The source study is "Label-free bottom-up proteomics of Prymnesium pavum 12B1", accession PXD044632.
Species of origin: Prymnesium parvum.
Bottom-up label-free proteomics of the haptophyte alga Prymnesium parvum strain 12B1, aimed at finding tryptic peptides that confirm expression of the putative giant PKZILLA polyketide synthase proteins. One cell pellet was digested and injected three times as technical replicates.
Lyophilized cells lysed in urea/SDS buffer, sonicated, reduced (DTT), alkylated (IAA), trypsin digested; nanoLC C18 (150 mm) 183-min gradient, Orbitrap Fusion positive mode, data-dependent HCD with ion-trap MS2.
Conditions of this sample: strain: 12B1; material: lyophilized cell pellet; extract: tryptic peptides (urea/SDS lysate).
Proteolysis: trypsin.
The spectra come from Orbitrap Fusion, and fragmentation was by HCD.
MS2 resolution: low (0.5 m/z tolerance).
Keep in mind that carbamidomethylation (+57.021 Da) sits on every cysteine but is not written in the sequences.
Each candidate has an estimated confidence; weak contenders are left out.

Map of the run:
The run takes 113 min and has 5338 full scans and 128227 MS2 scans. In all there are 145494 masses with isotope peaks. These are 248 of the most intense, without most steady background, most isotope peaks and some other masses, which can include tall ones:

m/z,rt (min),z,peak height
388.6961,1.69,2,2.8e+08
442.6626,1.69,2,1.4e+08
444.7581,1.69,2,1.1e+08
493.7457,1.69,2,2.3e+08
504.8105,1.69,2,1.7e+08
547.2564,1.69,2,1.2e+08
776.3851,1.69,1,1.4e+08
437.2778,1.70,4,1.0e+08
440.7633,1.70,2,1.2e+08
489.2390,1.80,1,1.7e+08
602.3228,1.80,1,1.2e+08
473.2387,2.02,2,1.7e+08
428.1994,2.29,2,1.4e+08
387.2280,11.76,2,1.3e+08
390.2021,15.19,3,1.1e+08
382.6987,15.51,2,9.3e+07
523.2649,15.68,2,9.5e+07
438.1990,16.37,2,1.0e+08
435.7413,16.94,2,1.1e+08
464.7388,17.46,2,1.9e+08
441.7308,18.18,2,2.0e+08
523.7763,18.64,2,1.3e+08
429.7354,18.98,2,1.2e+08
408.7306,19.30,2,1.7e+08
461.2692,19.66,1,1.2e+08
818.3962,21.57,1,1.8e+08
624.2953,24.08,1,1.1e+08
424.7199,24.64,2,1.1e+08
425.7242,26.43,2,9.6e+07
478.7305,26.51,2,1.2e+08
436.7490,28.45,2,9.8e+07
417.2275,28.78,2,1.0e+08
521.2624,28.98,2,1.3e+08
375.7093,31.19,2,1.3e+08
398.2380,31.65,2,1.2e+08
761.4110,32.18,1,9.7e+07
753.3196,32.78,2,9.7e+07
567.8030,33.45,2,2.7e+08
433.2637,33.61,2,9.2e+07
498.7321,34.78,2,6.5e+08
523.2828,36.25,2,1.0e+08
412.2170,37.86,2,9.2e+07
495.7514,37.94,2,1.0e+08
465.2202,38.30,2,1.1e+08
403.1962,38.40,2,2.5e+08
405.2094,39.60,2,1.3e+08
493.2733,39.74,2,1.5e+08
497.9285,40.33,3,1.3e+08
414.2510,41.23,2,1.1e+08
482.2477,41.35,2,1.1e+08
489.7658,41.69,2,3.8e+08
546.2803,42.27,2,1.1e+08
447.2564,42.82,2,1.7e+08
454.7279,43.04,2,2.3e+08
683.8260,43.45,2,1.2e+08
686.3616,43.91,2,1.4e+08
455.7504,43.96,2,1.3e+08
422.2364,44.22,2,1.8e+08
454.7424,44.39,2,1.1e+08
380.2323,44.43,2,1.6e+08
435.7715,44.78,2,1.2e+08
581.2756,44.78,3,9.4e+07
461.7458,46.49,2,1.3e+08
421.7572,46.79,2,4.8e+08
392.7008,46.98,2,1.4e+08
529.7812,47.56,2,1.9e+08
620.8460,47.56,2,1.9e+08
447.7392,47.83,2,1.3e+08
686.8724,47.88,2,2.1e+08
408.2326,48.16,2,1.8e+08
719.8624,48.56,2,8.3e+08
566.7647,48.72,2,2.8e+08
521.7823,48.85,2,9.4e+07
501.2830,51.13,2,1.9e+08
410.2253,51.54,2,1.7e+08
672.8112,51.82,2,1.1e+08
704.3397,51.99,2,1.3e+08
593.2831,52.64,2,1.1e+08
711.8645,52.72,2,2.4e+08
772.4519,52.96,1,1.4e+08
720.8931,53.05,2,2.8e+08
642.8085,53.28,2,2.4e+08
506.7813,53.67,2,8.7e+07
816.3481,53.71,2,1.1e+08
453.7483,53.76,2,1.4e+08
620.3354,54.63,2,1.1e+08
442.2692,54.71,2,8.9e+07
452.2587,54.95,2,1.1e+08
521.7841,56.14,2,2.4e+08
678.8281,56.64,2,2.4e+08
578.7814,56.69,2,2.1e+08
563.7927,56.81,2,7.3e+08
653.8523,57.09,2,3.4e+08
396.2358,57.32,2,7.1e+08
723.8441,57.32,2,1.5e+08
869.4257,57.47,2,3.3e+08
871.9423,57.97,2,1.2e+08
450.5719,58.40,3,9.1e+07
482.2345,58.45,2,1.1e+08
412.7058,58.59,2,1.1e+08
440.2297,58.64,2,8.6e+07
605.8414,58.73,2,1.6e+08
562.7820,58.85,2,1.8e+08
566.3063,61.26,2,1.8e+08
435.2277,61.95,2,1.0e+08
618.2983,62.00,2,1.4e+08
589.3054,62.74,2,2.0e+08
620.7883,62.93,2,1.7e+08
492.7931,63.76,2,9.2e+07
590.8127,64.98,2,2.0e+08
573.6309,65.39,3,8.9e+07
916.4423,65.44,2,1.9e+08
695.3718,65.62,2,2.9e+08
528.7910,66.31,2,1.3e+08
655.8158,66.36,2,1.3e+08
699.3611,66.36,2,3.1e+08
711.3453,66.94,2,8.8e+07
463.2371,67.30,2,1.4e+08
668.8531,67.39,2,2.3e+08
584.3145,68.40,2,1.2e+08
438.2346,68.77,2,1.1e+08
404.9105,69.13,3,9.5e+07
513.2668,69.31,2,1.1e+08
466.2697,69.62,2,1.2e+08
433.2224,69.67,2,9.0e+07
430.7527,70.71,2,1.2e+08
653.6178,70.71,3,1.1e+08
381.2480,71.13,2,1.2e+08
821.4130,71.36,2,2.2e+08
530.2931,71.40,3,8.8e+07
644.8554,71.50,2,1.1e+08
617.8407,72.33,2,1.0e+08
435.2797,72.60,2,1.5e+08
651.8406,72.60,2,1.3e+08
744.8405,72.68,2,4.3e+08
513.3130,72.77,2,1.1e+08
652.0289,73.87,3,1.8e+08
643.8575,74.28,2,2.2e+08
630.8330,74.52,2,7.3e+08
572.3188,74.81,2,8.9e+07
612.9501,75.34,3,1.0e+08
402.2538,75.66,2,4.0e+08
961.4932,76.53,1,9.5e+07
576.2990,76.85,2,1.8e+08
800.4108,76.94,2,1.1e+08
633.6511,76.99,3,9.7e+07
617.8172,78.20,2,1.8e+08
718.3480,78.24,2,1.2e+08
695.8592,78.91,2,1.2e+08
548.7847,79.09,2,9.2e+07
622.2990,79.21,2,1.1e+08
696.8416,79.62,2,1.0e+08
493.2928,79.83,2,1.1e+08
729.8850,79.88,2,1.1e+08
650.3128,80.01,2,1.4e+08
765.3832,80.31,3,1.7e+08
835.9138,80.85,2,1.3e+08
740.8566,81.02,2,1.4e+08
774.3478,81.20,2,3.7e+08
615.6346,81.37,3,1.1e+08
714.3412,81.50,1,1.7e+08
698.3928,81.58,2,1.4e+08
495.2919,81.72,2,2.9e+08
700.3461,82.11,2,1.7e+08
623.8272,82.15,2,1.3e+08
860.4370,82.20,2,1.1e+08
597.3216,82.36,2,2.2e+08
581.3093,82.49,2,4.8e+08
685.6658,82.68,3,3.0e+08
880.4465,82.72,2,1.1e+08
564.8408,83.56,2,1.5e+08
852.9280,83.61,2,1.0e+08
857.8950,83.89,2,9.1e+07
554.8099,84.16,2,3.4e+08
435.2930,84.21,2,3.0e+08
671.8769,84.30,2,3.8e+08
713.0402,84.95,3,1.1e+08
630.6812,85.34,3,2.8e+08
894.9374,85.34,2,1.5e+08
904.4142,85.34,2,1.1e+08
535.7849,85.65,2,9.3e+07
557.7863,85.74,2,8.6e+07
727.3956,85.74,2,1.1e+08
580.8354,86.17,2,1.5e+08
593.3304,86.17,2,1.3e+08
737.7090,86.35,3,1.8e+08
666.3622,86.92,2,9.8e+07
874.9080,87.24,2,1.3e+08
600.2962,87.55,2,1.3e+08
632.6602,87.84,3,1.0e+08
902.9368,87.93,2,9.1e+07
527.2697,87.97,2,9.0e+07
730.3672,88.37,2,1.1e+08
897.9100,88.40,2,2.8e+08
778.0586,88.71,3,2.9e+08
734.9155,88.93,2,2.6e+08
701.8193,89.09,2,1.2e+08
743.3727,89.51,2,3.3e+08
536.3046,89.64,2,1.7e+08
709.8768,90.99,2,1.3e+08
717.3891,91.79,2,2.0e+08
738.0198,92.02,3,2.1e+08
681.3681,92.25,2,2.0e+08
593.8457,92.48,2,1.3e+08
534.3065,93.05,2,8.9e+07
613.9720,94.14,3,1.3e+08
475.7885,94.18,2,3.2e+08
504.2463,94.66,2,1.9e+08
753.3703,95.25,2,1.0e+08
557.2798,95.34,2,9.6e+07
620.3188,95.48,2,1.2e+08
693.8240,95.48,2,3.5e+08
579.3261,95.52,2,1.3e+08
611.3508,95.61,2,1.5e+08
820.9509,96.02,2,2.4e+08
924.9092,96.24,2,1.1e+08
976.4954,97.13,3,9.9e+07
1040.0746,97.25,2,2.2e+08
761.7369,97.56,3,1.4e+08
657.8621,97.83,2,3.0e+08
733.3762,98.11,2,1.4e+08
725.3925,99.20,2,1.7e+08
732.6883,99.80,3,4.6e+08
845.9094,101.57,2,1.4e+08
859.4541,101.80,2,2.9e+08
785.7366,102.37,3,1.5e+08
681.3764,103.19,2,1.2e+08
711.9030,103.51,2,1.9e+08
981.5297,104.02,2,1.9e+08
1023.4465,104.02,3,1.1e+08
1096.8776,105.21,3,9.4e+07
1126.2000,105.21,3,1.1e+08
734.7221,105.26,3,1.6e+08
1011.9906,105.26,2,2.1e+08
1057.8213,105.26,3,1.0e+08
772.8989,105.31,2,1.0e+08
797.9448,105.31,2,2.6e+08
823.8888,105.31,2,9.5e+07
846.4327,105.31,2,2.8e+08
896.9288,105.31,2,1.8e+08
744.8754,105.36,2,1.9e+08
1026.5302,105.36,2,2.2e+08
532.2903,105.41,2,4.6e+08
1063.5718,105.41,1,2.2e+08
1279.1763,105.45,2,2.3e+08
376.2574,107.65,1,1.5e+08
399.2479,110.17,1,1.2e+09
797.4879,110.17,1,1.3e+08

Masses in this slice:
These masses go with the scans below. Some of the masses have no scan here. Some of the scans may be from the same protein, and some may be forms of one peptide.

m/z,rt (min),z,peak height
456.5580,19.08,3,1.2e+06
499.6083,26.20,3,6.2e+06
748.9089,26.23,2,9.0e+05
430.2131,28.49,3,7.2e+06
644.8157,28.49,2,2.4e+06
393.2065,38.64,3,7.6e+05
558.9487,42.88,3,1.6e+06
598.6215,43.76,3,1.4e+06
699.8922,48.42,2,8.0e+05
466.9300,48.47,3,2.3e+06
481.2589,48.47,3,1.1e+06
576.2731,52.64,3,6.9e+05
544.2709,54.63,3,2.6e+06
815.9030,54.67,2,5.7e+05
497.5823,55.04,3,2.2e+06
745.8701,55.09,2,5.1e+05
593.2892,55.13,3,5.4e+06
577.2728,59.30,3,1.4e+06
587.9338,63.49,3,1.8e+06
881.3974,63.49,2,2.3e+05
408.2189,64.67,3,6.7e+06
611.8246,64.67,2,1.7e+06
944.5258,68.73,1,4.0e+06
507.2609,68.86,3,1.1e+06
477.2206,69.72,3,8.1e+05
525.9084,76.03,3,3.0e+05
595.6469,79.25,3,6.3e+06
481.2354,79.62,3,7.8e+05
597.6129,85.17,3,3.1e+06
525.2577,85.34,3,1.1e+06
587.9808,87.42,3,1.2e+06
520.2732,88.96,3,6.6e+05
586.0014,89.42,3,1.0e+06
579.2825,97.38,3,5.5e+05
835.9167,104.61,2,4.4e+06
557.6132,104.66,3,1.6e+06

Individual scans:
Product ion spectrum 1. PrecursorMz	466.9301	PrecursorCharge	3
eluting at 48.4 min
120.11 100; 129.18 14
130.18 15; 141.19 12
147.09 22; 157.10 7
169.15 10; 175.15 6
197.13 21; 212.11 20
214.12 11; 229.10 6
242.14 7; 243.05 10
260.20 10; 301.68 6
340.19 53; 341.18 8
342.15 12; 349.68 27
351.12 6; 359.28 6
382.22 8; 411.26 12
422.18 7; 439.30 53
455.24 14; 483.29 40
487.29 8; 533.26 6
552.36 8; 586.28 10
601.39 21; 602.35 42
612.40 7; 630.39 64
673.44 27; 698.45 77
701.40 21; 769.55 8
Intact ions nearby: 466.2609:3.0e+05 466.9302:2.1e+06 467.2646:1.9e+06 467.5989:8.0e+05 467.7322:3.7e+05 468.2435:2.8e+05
Assignments:
  147.09 y1
  260.20 y2
  359.28 y3
  487.29 y4
  601.39 y5
  301.68 y5 2+
  698.45 y6
  349.68 y6 2+
  769.55 y7
  214.12 b2
  382.22 b4
  483.29 b5
  630.39 b6
  701.40 b7
  351.12 b7 2+
  129.18 y1-H2O
  130.18 y1-NH3
  197.13 b2-NH3
  612.40 b6-H2O
  120.11 immonium F
Candidate: GRPATFAPNQVIK - 99%

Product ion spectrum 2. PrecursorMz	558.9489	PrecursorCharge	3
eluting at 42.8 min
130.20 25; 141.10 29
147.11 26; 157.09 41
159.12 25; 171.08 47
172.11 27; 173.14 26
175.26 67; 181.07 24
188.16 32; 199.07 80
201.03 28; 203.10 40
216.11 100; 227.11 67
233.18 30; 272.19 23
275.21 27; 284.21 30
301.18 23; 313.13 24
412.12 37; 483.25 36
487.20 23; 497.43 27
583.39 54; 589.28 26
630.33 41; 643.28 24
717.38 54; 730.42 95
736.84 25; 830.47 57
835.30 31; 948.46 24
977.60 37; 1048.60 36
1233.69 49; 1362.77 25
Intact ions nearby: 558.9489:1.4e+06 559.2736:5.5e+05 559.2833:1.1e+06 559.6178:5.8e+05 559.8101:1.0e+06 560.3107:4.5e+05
Assignments:
  147.11 y1
  275.21 y2
  589.28 y5
  717.38 y6
  830.47 y7
  977.60 y8
  1048.60 y9
  1233.69 y11
  412.12 y11 3+
  1362.77 y12
  730.42 y13 2+
  216.11 b2
  313.13 b3
  157.09 b3 2+
  130.20 y1-NH3
  199.07 b2-NH3
  188.16 a2
Candidate: TNPEGQAFLQENAKK - 99%

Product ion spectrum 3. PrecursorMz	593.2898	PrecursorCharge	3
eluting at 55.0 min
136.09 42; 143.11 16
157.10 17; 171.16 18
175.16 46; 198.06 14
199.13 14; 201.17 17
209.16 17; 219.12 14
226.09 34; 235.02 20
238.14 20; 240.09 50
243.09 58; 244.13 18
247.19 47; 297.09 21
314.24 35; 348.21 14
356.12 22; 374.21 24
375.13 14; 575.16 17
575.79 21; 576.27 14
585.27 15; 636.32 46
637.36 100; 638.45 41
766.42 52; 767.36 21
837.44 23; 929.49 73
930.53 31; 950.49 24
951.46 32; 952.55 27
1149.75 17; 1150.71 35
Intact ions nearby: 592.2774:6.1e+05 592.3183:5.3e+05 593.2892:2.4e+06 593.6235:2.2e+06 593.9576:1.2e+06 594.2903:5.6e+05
Assignments:
  175.16 y1
  374.21 y3
  636.32 y5
  950.49 y8
  575.16 y10 2+
  243.09 b2
  314.24 b3
  157.10 y1-H2O
  226.09 b2-NH3
  297.09 b3-NH3
Candidate: NQAAMNPTNTVFDAKR - 90%

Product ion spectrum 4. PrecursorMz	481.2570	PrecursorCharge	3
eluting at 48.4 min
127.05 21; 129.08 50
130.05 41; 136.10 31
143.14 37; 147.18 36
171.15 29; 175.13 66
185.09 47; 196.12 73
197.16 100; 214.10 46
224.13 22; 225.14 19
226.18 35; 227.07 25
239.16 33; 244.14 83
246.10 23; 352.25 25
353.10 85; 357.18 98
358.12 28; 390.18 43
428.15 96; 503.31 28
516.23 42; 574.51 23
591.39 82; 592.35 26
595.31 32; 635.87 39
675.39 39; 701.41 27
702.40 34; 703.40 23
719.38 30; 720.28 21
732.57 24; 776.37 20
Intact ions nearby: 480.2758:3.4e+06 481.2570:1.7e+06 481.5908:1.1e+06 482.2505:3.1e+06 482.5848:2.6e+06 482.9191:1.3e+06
Assignments:
  147.18 y1
  246.10 y2
  390.18 y4
  503.31 y5
  574.51 y6
  675.39 y7
  776.37 y8
  239.16 b2
  353.10 b3
  595.31 b5
  129.08 y1-H2O
Candidate: THNEIATTALSGVK - 99%

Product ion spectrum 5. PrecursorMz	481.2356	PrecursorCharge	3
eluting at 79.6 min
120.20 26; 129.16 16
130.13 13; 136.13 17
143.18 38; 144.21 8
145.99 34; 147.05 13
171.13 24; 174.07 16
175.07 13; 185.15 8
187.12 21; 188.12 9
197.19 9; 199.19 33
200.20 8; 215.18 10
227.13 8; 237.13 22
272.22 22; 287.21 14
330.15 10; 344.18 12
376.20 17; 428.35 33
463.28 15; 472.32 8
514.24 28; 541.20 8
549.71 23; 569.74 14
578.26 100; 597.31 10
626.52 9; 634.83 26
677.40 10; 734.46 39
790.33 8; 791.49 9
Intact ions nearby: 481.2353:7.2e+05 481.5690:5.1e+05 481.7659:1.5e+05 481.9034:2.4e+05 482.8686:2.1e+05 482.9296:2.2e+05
Assignments:
  272.22 y2
  428.35 y3
  376.20 y6 2+
  514.24 y8 2+
  549.71 y9 2+
  578.26 y10 2+
  174.07 b1
  287.21 b2
  344.18 b3
  597.31 y5-NH3
  145.99 a1
  120.20 immonium F
Candidate: (+42.01)-MLGAFEHADRPR - 99%

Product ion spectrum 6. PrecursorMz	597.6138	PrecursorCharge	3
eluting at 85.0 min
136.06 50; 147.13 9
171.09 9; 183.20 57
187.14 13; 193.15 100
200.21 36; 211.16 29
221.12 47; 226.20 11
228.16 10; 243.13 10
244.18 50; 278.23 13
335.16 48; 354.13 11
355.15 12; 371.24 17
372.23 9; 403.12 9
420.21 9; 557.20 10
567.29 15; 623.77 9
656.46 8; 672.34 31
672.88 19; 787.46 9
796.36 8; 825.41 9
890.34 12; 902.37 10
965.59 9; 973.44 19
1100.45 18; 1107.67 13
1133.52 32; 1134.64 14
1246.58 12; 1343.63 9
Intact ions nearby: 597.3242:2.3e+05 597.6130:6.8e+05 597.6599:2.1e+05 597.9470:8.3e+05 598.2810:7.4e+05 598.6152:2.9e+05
Assignments:
  147.13 y1
  244.18 y2
  372.23 y3
  656.46 y5
  787.46 y6
  902.37 y7
  973.44 y8
  1133.52 y9
  567.29 y9 2+
  1246.58 y10
  623.77 y10 2+
  1343.63 y11
  672.34 y11 2+
  221.12 b2
  335.16 b3
  226.20 y2-H2O
  355.15 y3-NH3
  193.15 a2
  420.21 a4
  136.06 immonium Y
  1134.64 y9 isotope
Candidate: GYNIPLCADMHFQPK - 99%

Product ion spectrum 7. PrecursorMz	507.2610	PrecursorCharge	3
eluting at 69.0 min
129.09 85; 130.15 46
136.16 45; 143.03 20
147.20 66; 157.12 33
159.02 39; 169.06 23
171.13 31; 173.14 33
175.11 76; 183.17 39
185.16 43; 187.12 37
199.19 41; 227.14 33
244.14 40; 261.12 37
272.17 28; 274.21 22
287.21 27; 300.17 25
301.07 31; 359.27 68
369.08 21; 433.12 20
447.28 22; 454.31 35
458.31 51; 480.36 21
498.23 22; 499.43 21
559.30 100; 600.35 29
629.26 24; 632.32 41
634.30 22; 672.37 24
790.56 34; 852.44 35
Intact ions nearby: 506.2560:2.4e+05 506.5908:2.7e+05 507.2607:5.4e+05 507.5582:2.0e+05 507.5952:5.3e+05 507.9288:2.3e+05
Assignments: no assignments
Candidate: no peptide assigned

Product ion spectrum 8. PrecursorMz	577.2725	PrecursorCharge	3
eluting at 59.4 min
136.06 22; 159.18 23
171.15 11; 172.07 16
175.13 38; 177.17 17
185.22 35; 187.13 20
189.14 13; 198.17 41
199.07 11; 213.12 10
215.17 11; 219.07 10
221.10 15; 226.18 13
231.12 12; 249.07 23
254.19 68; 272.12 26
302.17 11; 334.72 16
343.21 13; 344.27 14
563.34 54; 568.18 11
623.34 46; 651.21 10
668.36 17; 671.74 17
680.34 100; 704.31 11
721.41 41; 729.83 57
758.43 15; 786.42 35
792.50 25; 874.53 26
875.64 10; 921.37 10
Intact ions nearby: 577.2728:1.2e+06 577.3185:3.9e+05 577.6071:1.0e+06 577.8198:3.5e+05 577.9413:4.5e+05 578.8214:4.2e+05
Assignments:
  175.13 y1
  668.36 y5
  334.72 y5 2+
  623.34 y10 2+
  680.34 y11 2+
  729.83 y12 2+
  786.42 y13 2+
  159.18 b2
  272.12 b3
  254.19 b3-H2O
  343.21 a4
  136.06 immonium Y
Candidate: GTLVNGEEFDSSYRR - 99%

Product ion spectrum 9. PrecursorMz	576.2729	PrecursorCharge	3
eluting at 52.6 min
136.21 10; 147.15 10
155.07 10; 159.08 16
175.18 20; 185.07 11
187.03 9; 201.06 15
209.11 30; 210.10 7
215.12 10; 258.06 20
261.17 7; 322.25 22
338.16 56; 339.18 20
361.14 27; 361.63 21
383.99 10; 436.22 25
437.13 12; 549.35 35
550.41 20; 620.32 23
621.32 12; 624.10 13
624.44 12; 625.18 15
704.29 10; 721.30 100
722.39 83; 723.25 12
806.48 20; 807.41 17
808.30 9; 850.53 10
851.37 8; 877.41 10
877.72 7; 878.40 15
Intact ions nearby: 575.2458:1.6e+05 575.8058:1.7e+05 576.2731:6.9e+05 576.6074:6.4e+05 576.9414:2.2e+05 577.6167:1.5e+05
Assignments:
  175.18 y1
  338.16 y2
  721.30 y6
  361.14 y6 2+
  209.11 b2
  322.25 b3
  436.22 b4
  549.35 b5
  620.32 b6
  806.48 b8
  877.41 b9
  704.29 y6-NH3
  136.21 immonium Y
  621.32 b6 isotope
Candidate: AHINIAADAEPGNDYR - 99%

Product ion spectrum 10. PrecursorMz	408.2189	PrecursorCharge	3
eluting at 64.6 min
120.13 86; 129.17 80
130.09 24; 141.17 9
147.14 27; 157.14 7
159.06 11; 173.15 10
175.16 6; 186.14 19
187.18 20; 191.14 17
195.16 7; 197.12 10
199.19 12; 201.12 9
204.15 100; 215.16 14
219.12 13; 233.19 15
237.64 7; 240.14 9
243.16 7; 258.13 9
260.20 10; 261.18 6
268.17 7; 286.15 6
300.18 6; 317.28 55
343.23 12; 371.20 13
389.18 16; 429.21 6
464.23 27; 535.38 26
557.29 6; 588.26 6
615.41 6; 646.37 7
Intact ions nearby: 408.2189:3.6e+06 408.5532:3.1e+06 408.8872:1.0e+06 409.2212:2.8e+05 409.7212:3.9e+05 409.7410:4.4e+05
Assignments:
  147.14 y1
  204.15 y2
  317.28 y3
  464.23 y4
  535.38 y5
  268.17 y5 2+
  260.20 b2
  389.18 b3
  195.16 b3 2+
  129.17 y1-H2O
  186.14 y2-H2O
  187.18 y2-NH3
  300.18 y3-NH3
  646.37 y6-H2O
  243.16 b2-NH3
  371.20 b3-H2O or b7-H2O 2+
  120.13 immonium F
Candidate: MKEIGEAFLGK - 99%

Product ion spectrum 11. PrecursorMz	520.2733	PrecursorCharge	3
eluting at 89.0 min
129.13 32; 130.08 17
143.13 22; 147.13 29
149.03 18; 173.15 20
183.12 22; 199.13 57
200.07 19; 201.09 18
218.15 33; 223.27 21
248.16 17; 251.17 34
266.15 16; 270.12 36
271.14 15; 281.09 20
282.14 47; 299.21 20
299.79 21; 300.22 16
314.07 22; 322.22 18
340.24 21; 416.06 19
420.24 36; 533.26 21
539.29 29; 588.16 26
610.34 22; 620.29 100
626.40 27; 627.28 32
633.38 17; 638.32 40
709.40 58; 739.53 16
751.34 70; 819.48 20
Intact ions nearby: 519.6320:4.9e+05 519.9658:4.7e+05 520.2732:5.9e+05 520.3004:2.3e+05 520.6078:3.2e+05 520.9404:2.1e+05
Assignments:
  147.13 y1
  218.15 y2
  420.24 y4
  533.26 y5
  620.29 y6
  751.34 y7
  282.14 b3
  539.29 b6
  638.32 b7
  709.40 b8
  129.13 y1-H2O
  610.34 a7
Candidate: APIEGAVAVMSLSDAK - 99%

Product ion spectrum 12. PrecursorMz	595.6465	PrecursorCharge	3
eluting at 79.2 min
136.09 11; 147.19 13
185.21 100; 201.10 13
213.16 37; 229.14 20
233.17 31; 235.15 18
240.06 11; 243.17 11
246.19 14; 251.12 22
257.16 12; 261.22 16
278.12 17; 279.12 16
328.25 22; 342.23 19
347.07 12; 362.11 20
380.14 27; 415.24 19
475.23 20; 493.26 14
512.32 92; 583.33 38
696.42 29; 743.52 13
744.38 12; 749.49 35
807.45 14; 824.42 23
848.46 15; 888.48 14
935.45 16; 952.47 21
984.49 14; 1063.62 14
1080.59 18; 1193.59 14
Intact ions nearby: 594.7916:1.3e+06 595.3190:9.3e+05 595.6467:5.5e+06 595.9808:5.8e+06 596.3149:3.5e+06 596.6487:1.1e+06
Assignments:
  147.19 y1
  278.12 y2
  415.24 y3
  512.32 y4
  583.33 y5
  696.42 y6
  824.42 y7
  952.47 y8
  1080.59 y9
  1193.59 y10
  213.16 b2
  328.25 b3
  246.19 b4 2+
  261.22 y2-NH3
  807.45 y7-NH3
  185.21 a2
  136.09 immonium Y
Candidate: VLDYTLQQQLAPHMK - 99%

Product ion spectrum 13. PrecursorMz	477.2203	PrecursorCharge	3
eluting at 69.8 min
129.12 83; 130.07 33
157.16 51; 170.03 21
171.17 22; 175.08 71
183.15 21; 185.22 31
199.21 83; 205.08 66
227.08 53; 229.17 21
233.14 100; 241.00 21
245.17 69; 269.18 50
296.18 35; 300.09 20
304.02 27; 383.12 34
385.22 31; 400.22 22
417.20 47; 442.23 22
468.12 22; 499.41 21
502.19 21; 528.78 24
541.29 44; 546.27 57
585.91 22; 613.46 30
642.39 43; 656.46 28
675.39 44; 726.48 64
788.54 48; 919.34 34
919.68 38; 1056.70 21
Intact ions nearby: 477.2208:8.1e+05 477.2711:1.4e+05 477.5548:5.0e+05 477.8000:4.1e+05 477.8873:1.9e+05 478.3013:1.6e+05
Assignments:
  175.08 y1
  304.02 y2
  417.20 y3
  546.27 y4
  675.39 y5
  788.54 y6
  919.68 y7
  1056.70 y8
  528.78 y8 2+
  129.12 b2
  642.39 b6
  157.16 y1-H2O
  400.22 y3-NH3
Candidate: GANMHMLEEIER - 99%

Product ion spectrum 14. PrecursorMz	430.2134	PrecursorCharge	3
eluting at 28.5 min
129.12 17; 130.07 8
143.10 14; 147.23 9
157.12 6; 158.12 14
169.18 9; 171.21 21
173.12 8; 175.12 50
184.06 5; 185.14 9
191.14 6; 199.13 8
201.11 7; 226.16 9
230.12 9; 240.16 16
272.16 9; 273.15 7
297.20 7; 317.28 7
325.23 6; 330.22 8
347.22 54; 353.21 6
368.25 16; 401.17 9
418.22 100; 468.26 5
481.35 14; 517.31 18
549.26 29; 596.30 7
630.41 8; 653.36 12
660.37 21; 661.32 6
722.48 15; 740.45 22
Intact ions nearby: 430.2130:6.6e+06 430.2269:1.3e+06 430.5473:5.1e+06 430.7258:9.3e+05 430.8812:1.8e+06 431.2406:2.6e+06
Assignments:
  175.12 y1
  347.22 y3
  418.22 y4
  549.26 y5
  226.16 b2
  297.20 b3
  368.25 b4
  481.35 b5
  596.30 b6
  653.36 b7
  740.45 b8
  157.12 y1-H2O
  158.12 y1-NH3
  272.16 y2-H2O
  401.17 y4-NH3
Candidate: KPAALDGSMAGDR - 99%

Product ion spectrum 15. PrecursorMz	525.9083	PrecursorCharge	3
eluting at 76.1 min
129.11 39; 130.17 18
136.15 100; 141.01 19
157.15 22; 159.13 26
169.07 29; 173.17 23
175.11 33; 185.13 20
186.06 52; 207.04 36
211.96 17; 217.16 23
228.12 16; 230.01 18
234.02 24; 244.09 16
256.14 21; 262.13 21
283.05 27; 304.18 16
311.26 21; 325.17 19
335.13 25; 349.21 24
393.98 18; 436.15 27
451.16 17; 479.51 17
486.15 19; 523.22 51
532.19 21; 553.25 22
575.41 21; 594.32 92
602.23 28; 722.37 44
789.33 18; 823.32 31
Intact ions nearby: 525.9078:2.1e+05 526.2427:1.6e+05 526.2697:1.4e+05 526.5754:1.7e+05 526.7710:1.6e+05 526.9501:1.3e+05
Assignments:
  175.11 y1
  335.13 y2
  436.15 y3
  523.22 y4
  262.13 y4 2+
  594.32 y5
  722.37 y6
  823.32 y7
  186.06 b2
  349.21 b3
  553.25 b5
  157.15 y1-H2O
  169.07 b2-NH3
  136.15 immonium Y
Candidate: ANYFGSLTQASTCR - 99%

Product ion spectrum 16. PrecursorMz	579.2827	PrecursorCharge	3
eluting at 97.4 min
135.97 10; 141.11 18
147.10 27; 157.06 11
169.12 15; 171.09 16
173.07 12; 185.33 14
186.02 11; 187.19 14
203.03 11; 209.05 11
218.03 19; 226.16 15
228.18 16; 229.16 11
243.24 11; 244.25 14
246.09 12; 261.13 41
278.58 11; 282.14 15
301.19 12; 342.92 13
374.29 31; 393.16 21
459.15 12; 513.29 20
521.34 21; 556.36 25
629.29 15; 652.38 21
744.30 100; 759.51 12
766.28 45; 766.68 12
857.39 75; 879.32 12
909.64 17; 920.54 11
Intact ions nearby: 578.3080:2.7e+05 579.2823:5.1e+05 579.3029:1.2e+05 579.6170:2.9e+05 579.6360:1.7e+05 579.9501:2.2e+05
Assignments:
  147.10 y1
  261.13 y2
  374.29 y3
  521.34 y4
  652.38 y5
  766.28 y6
  187.19 b2
  629.29 b6
  744.30 b7
  857.39 b8
  169.12 b2-H2O
Candidate: ADRDNGDLLNMFINK - 99%

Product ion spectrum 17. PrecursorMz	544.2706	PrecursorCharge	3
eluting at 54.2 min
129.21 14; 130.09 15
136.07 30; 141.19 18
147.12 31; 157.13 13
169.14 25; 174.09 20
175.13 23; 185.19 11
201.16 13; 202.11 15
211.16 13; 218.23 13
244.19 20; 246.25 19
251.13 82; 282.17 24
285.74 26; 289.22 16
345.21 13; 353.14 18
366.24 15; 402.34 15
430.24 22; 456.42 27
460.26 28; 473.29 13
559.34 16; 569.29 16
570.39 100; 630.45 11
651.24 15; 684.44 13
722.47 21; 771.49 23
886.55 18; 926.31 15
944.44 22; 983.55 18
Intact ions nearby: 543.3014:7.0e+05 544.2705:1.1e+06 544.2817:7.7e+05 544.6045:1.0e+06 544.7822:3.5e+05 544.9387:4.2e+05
Assignments:
  147.12 y1
  218.23 y2
  289.22 y3
  402.34 y4
  473.29 y5
  570.39 y6
  285.74 y6 2+
  129.21 y1-H2O
  130.09 y1-NH3
  201.16 y2-NH3
  944.44 b9-H2O
  251.13 a2
  136.07 immonium Y
Candidate: DYGAHTETSVPALAAK - 90%

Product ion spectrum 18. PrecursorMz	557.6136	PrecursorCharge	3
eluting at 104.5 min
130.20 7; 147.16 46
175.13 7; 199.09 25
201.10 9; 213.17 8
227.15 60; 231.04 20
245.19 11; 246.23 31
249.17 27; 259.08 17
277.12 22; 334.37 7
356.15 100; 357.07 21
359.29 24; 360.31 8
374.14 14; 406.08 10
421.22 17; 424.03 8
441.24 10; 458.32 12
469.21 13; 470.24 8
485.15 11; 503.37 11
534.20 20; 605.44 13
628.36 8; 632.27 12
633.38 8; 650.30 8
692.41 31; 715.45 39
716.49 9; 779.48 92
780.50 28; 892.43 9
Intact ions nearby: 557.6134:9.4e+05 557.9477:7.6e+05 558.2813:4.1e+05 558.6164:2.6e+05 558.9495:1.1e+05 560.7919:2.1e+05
Assignments:
  147.16 y1
  246.23 y2
  359.29 y3
  458.32 y4
  605.44 y5
  692.41 y6
  779.48 y7
  277.12 b2
  650.30 b5
  892.43 b7
  534.20 b9 2+
  130.20 y1-NH3
  259.08 b2-H2O
  632.27 b5-H2O
  249.17 a2
  360.31 y3 isotope
  780.50 y7 isotope
Candidate: EFFPEEISSM(+15.99)VLVK - 99%

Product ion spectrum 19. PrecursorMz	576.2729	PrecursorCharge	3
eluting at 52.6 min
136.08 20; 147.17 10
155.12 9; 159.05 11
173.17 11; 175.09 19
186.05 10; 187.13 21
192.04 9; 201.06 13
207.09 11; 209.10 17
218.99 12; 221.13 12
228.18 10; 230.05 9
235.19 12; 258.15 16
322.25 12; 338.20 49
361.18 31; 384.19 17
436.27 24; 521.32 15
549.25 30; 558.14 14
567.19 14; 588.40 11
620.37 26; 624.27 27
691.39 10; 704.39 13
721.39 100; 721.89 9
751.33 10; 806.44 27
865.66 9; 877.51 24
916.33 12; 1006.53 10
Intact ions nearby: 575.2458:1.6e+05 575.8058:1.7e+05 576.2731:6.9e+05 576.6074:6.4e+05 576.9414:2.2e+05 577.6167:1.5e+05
Same precursor as scan 9 and at about the same time. Shared peaks include scan 9's b5, b6, b8, b9, y1, y2, y6 and y6 2+.
Assignments:
  175.09 y1
  338.20 y2
  567.19 y4
  624.27 y5
  721.39 y6
  361.18 y6 2+
  209.10 b2
  322.25 b3
  436.27 b4
  549.25 b5
  620.37 b6
  691.39 b7
  806.44 b8
  877.51 b9
  1006.53 b10
  521.32 a5
  136.08 immonium Y
Candidate: AHINIAADAEPGNDYR - 99%

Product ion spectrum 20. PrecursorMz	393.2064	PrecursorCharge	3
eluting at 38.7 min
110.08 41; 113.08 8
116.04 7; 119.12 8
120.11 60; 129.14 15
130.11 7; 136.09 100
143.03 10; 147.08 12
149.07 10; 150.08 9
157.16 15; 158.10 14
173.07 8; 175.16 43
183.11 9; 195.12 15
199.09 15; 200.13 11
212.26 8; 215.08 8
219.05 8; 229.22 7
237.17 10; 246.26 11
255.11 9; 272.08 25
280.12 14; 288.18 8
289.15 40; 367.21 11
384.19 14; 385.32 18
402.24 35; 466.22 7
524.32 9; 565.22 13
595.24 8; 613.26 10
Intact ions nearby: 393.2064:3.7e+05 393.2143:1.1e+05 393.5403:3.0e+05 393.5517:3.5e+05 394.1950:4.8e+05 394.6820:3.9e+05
Assignments:
  175.16 y1
  289.15 y2
  402.24 y3
  565.22 y4
  466.22 y8 2+
  384.19 b3
  613.26 b6
  229.22 b2-H2O
  595.24 b6-H2O
  219.05 a2
  272.08 y2-NH3 or b5 2+
  110.08 immonium H
  120.11 immonium F
  136.09 immonium Y
Candidate: FVHGTAYLNR - 99%

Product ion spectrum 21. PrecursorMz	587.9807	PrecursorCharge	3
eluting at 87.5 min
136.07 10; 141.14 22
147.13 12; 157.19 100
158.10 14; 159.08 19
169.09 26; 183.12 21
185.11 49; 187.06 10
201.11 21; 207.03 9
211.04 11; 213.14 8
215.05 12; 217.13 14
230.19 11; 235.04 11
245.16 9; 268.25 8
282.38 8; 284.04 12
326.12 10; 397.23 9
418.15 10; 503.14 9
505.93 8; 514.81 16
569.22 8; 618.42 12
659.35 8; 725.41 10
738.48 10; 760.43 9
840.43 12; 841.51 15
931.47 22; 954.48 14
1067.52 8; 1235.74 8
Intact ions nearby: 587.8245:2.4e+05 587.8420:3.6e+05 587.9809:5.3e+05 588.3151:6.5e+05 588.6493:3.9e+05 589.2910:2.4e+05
Assignments:
  147.13 y1
  725.41 y6
  840.43 y7
  569.22 y10 2+
  185.11 b2
  157.19 a2
Candidate: AIEVDPALLDEAHQLK - 90%

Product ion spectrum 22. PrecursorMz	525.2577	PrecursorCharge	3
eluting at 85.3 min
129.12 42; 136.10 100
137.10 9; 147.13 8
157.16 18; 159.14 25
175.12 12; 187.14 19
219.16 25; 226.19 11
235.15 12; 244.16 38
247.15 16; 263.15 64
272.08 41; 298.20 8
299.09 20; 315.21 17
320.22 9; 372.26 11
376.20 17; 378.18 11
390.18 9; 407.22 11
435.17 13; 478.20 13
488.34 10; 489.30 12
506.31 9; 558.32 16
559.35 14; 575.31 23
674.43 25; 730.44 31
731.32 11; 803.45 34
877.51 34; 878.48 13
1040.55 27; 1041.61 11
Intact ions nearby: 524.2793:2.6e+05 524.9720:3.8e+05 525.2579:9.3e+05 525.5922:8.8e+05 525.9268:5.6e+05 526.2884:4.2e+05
Assignments:
  147.13 y1
  372.26 y3
  558.32 y4
  730.44 y6
  877.51 y7
  1040.55 y8
  435.17 y10 3+
  157.16 b2
  272.08 b3
  226.19 y2-H2O
  506.31 a5
  129.12 a2 or y1-H2O
  244.16 y2 or a3
  136.10 immonium Y
  159.14 immonium W
  731.32 y6 isotope
  878.48 y7 isotope
  1041.61 y8 isotope
Candidate: VGDVYYFGDWKPK - 99%

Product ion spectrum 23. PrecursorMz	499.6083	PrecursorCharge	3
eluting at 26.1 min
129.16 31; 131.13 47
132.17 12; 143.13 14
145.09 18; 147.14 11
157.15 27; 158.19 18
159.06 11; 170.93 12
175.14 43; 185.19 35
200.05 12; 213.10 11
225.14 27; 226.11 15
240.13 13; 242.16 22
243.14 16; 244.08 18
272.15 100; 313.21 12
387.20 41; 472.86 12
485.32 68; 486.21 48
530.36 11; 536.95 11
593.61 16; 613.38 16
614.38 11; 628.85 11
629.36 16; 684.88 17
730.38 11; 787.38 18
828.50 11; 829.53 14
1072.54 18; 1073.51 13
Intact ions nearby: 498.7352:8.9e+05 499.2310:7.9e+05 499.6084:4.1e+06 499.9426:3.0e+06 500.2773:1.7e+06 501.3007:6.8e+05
Assignments:
  175.14 y1
  145.09 y2 2+
  485.32 y4
  613.38 y5
  828.50 y7
  242.16 b2
  313.21 b3
  272.15 y2-NH3
  225.14 b2-NH3
  157.15 y1-H2O or b3 2+
Candidate: LQAIENSQKPVNR - 99%

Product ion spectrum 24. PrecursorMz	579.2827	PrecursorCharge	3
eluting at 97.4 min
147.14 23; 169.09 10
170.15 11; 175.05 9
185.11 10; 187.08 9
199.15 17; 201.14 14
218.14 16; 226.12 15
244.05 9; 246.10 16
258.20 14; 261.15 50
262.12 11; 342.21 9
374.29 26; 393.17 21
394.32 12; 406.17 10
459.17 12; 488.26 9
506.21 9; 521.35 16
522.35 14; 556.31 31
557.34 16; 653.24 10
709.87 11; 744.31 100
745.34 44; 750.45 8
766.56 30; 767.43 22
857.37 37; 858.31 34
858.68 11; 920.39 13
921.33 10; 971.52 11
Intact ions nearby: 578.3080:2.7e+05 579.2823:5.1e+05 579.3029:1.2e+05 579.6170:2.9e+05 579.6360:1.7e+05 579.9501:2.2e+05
The same precursor as scan 16 and at about the same time. The peaks in common include that scan's b2, b7, b8, y1, y2, y3 and y4.
Assignments:
  147.14 y1
  261.15 y2
  374.29 y3
  521.35 y4
  187.08 b2
  744.31 b7
  857.37 b8
  169.09 b2-H2O
  766.56 y6 or y13-H2O 2+
  745.34 b7 isotope
Candidate: ADRDNGDLLNMFINK - 99%

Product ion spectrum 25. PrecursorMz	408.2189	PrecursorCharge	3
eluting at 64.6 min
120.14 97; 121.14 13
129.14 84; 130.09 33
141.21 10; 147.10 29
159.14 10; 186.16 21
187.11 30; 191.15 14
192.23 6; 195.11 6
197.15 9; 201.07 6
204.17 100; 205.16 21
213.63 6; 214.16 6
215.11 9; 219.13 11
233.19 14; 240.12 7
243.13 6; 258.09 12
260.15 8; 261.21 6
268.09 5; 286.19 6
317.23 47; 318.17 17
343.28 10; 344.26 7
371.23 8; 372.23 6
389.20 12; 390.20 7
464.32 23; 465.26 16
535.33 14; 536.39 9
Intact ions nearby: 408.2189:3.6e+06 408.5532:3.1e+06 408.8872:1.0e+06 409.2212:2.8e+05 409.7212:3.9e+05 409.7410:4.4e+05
Same precursor as scan 10 and at about the same time. Shared peaks include scan 10's b3, b3 2+, y1, y2, y3, y4, y5 and y5 2+.
Assignments:
  147.10 y1
  204.17 y2
  317.23 y3
  159.14 y3 2+
  464.32 y4
  535.33 y5
  268.09 y5 2+
  260.15 b2
  389.20 b3
  195.11 b3 2+
  129.14 y1-H2O
  186.16 y2-H2O
  187.11 y2-NH3
  243.13 b2-NH3
  120.14 immonium F
Candidate: MKEIGEAFLGK - 99%

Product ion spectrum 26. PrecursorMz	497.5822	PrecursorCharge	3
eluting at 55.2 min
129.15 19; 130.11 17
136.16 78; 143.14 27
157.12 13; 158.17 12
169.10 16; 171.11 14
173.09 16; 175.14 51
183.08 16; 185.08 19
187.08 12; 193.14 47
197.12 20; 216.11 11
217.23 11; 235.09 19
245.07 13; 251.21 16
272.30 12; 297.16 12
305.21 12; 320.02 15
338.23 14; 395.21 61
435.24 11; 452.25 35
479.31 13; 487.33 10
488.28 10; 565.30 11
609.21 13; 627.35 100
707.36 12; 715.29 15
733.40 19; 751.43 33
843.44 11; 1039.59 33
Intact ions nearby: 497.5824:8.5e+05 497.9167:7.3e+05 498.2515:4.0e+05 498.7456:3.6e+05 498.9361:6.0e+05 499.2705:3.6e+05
Assignments:
  175.14 y1
  338.23 y2
  395.21 y3
  627.35 y5
  1039.59 y9
  452.25 b4
  751.43 b7
  157.12 y1-H2O
  479.31 y4-NH3
  185.08 b2-NH3
  297.16 b3-H2O
  435.24 b4-NH3
  733.40 b7-H2O
  136.16 immonium Y
Candidate: NSIHPTTIMTGYR - 99%

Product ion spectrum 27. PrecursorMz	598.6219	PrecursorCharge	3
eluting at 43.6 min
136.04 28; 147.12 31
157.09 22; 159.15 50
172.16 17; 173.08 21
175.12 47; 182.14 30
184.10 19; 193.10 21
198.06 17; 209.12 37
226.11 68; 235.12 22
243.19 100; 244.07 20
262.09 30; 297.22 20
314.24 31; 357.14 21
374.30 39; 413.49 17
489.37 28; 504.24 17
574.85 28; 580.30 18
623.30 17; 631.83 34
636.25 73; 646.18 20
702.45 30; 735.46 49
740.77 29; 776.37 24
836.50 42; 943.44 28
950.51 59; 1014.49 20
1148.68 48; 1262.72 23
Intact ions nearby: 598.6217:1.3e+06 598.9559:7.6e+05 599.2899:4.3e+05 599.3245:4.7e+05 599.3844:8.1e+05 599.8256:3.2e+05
Compared with scan 3, the neutral mass is about 16.00 Da heavier. Shared peaks include that scan's b2, b3, y1, y3, y5, y8 and y10 2+.
Assignments:
  175.12 y1
  374.30 y3
  489.37 y4
  636.25 y5
  735.46 y6
  836.50 y7
  950.51 y8
  1148.68 y10
  574.85 y10 2+
  1262.72 y11
  631.83 y11 2+
  740.77 y13 2+
  776.37 y14 2+
  243.19 b2
  314.24 b3
  193.10 b4 2+
  646.18 b6
  157.09 y1-H2O
  226.11 b2-NH3
  297.22 b3-NH3
  504.24 a5
  357.14 a4 or y3-NH3
Candidate: NQAAM(+15.99)NPTNTVFDAKR - 99%

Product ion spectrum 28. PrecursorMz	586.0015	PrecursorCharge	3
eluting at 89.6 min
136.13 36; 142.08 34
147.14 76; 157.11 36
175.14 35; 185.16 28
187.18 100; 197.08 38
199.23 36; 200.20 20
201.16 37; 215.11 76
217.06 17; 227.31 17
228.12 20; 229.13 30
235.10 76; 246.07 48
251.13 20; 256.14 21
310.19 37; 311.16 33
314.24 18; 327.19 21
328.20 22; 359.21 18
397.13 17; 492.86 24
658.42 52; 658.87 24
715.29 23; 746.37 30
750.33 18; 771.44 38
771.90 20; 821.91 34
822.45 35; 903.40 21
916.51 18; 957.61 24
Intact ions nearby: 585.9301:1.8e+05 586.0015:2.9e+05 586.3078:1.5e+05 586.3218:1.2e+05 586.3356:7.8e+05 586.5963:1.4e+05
Assignments:
  147.14 y1
  246.07 y2
  359.21 y3
  658.42 y12 2+
  715.29 y13 2+
  771.44 y14 2+
  822.45 y15 2+
  215.11 b2
  328.20 b3
  228.12 y2-H2O
  229.13 y2-NH3
  492.86 y9-H2O 2+
  197.08 b2-H2O
  310.19 b3-H2O
  187.18 a2
Candidate: ITLISPERPAGFDLVK - 99%

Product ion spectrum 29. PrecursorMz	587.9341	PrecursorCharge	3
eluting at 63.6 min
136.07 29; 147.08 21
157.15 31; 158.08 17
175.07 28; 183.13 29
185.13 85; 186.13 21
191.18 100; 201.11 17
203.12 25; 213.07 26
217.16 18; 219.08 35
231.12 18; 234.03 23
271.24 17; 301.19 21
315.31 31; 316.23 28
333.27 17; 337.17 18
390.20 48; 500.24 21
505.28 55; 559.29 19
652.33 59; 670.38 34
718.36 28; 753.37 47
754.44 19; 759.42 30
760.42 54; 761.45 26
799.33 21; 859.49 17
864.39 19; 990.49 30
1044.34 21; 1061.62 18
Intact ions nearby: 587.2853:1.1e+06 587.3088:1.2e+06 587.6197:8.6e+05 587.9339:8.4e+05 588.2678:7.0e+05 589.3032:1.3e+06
Assignments:
  175.07 y1
  390.20 y3
  505.28 y4
  652.33 y5
  753.37 y6
  1044.34 y8
  219.08 b2
  718.36 b6
  157.15 y1-H2O
  271.24 y2-H2O
  201.11 b2-H2O
  191.18 a2
  864.39 y7-NH3 or b7-NH3
  136.07 immonium Y
  754.44 y6 isotope
Candidate: AFAQHYYQTFDTNR - 99%

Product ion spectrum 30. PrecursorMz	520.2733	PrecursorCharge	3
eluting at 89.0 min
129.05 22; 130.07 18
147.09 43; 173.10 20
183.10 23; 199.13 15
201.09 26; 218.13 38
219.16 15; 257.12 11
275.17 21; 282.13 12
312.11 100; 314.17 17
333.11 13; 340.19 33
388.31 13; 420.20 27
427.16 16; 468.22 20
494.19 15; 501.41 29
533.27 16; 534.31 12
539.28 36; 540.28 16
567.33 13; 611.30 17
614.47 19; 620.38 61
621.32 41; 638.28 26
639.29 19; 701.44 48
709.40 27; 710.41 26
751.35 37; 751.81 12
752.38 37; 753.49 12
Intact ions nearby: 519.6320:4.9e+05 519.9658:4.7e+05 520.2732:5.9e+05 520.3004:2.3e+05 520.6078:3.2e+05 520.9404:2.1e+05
Same precursor as scan 11 and at about the same time. Recurring here: scan 11's b7, b8, y1, y2, y4, y5, y6 and y7.
Assignments:
  147.09 y1
  218.13 y2
  333.11 y3
  420.20 y4
  533.27 y5
  620.38 y6
  751.35 y7
  282.13 b3
  468.22 b5
  539.28 b6
  638.28 b7
  709.40 b8
  129.05 y1-H2O
  201.09 y2-NH3
  540.28 b6 isotope
Candidate: APIEGAVAVMSLSDAK - 99%

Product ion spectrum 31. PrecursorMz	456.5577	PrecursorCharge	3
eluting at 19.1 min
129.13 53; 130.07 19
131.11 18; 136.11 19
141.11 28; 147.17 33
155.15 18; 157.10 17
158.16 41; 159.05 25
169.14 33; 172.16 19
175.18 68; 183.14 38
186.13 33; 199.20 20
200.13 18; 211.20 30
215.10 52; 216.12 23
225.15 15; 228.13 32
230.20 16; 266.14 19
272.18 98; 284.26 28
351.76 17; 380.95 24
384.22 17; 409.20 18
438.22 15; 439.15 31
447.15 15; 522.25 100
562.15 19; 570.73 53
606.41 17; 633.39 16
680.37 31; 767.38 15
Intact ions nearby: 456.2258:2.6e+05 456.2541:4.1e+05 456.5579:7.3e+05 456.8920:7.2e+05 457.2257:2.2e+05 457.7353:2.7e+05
Assignments:
  175.18 y1
  351.76 y6 2+
  409.20 y7 2+
  522.25 y9 2+
  570.73 y10 2+
  380.95 y10 3+
  228.13 b2
  157.10 y1-H2O
Candidate: LNPPEDEQGGRR - 90%

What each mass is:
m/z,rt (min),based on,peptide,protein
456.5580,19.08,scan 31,LNPPEDEQGGRR,T-complex protein 1 subunit alpha (A0AB34IV01)
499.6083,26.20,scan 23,LQAIENSQKPVNR,TauD/TfdA-like domain-containing protein (A0AB34JVA2)
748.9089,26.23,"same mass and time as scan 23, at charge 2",LQAIENSQKPVNR,TauD/TfdA-like domain-containing protein (A0AB34JVA2)
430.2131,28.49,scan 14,KPAALDGSMAGDR,Uncharacterized protein (A0AB34IE70)
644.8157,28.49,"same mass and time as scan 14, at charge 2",KPAALDGSMAGDR,Uncharacterized protein (A0AB34IE70)
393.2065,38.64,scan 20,FVHGTAYLNR,SPX domain-containing protein (A0AB34J0G9)
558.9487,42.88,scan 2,TNPEGQAFLQENAKK,peptidylprolyl isomerase (A0AB34IUI5)
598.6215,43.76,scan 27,NQAAM(+15.99)NPTNTVFDAKR,Heat shock protein 70 (A0AB34IEN1)
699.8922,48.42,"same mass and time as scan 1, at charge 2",GRPATFAPNQVIK,peptidylprolyl isomerase (A0AB34IUI5)
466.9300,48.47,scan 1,GRPATFAPNQVIK,peptidylprolyl isomerase (A0AB34IUI5)
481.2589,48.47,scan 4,THNEIATTALSGVK,Nudix hydrolase domain-containing protein (A0AB34K4M1)
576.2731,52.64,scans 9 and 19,AHINIAADAEPGNDYR,K Homology domain-containing protein (A0AB34IB10)
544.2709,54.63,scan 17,DYGAHTETSVPALAAK,"NAD(P) transhydrogenase, mitochondrial (A0AB34K939)"
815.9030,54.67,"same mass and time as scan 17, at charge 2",DYGAHTETSVPALAAK,"NAD(P) transhydrogenase, mitochondrial (A0AB34K939)"
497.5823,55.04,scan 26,NSIHPTTIMTGYR,T-complex protein 1 subunit alpha (A0AB34IV01)
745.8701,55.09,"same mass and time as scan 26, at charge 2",NSIHPTTIMTGYR,T-complex protein 1 subunit alpha (A0AB34IV01)
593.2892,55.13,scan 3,NQAAMNPTNTVFDAKR,Heat shock protein 70 (A0AB34IEN1)
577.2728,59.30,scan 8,GTLVNGEEFDSSYRR,peptidylprolyl isomerase (A0AB34IUI5)
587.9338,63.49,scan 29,AFAQHYYQTFDTNR,Nuclear transport factor 2 (A0AB34K9D5)
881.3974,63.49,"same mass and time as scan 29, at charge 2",AFAQHYYQTFDTNR,Nuclear transport factor 2 (A0AB34K9D5)
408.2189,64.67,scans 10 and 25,MKEIGEAFLGK,Heat shock protein 70 (A0AB34IEN1)
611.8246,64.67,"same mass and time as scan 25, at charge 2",MKEIGEAFLGK,Heat shock protein 70 (A0AB34IEN1)
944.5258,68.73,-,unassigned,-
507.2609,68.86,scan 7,unassigned,-
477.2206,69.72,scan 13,GANMHMLEEIER,T-complex protein 1 subunit alpha (A0AB34IV01)
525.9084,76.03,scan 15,ANYFGSLTQASTCR,inositol-3-phosphate synthase (A0AB34JEP3)
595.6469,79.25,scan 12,VLDYTLQQQLAPHMK,inositol-3-phosphate synthase (A0AB34JEP3)
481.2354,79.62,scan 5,(+42.01)-MLGAFEHADRPR,Small-subunit processome Utp12 domain-containing protein (A0AB34K097)
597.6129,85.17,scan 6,GYNIPLCADMHFQPK,"4-hydroxy-3-methylbut-2-en-1-yl diphosphate synthase (ferredoxin), chloroplastic (A0AB34K8B9)"
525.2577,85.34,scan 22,VGDVYYFGDWKPK,Uncharacterized protein (A0AB34IRW5)
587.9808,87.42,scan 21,AIEVDPALLDEAHQLK,Inositol phosphatase domain-containing protein (A0AB34IIJ2)
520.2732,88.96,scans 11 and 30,APIEGAVAVMSLSDAK,"4-hydroxy-3-methylbut-2-en-1-yl diphosphate synthase (ferredoxin), chloroplastic (A0AB34K8B9)"
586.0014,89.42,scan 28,ITLISPERPAGFDLVK,CASTOR/POLLUX/SYM8 ion channel conserved domain-containing protein (A0AB34J2Q7)
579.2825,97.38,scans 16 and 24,ADRDNGDLLNMFINK,TauD/TfdA-like domain-containing protein (A0AB34JVA2)
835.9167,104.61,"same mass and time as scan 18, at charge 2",EFFPEEISSM(+15.99)VLVK,Heat shock protein 70 (A0AB34IEN1)
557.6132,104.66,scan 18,EFFPEEISSM(+15.99)VLVK,Heat shock protein 70 (A0AB34IEN1)

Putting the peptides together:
- Scans 1, 2 and 8: 3 peptides of peptidylprolyl isomerase (AB1Y20_008117, A0AB34IUI5). These scans cover residues 21-35 and 72-99 of its 381 residues.
- Scans 3, 10, 18, 25 and 27: 3 peptides of Heat shock protein 70 (AB1Y20_016190, A0AB34IEN1). These scans cover residues 62-77 and 119-143 of its 654 residues.
- Scans 6, 11 and 30: 2 peptides of 4-hydroxy-3-methylbut-2-en-1-yl diphosphate synthase (ferredoxin), chloroplastic (AB1Y20_000361, A0AB34K8B9). These scans cover residues 149-163 and 485-500 of its 743 residues.
- Scans 12 and 15: 2 peptides of inositol-3-phosphate synthase (AB1Y20_023734, A0AB34JEP3). These scans cover residues 328-341 and 389-403 of its 763 residues.
- Scans 13, 26 and 31: 3 peptides of T-complex protein 1 subunit alpha (AB1Y20_007329, A0AB34IV01). These scans cover residues 113-125, 383-394 and 537-548 of its 548 residues.
- Scans 16, 23 and 24: 2 peptides of TauD/TfdA-like domain-containing protein (AB1Y20_019247, A0AB34JVA2). These scans cover residues 296-308 and 412-426 of its 431 residues.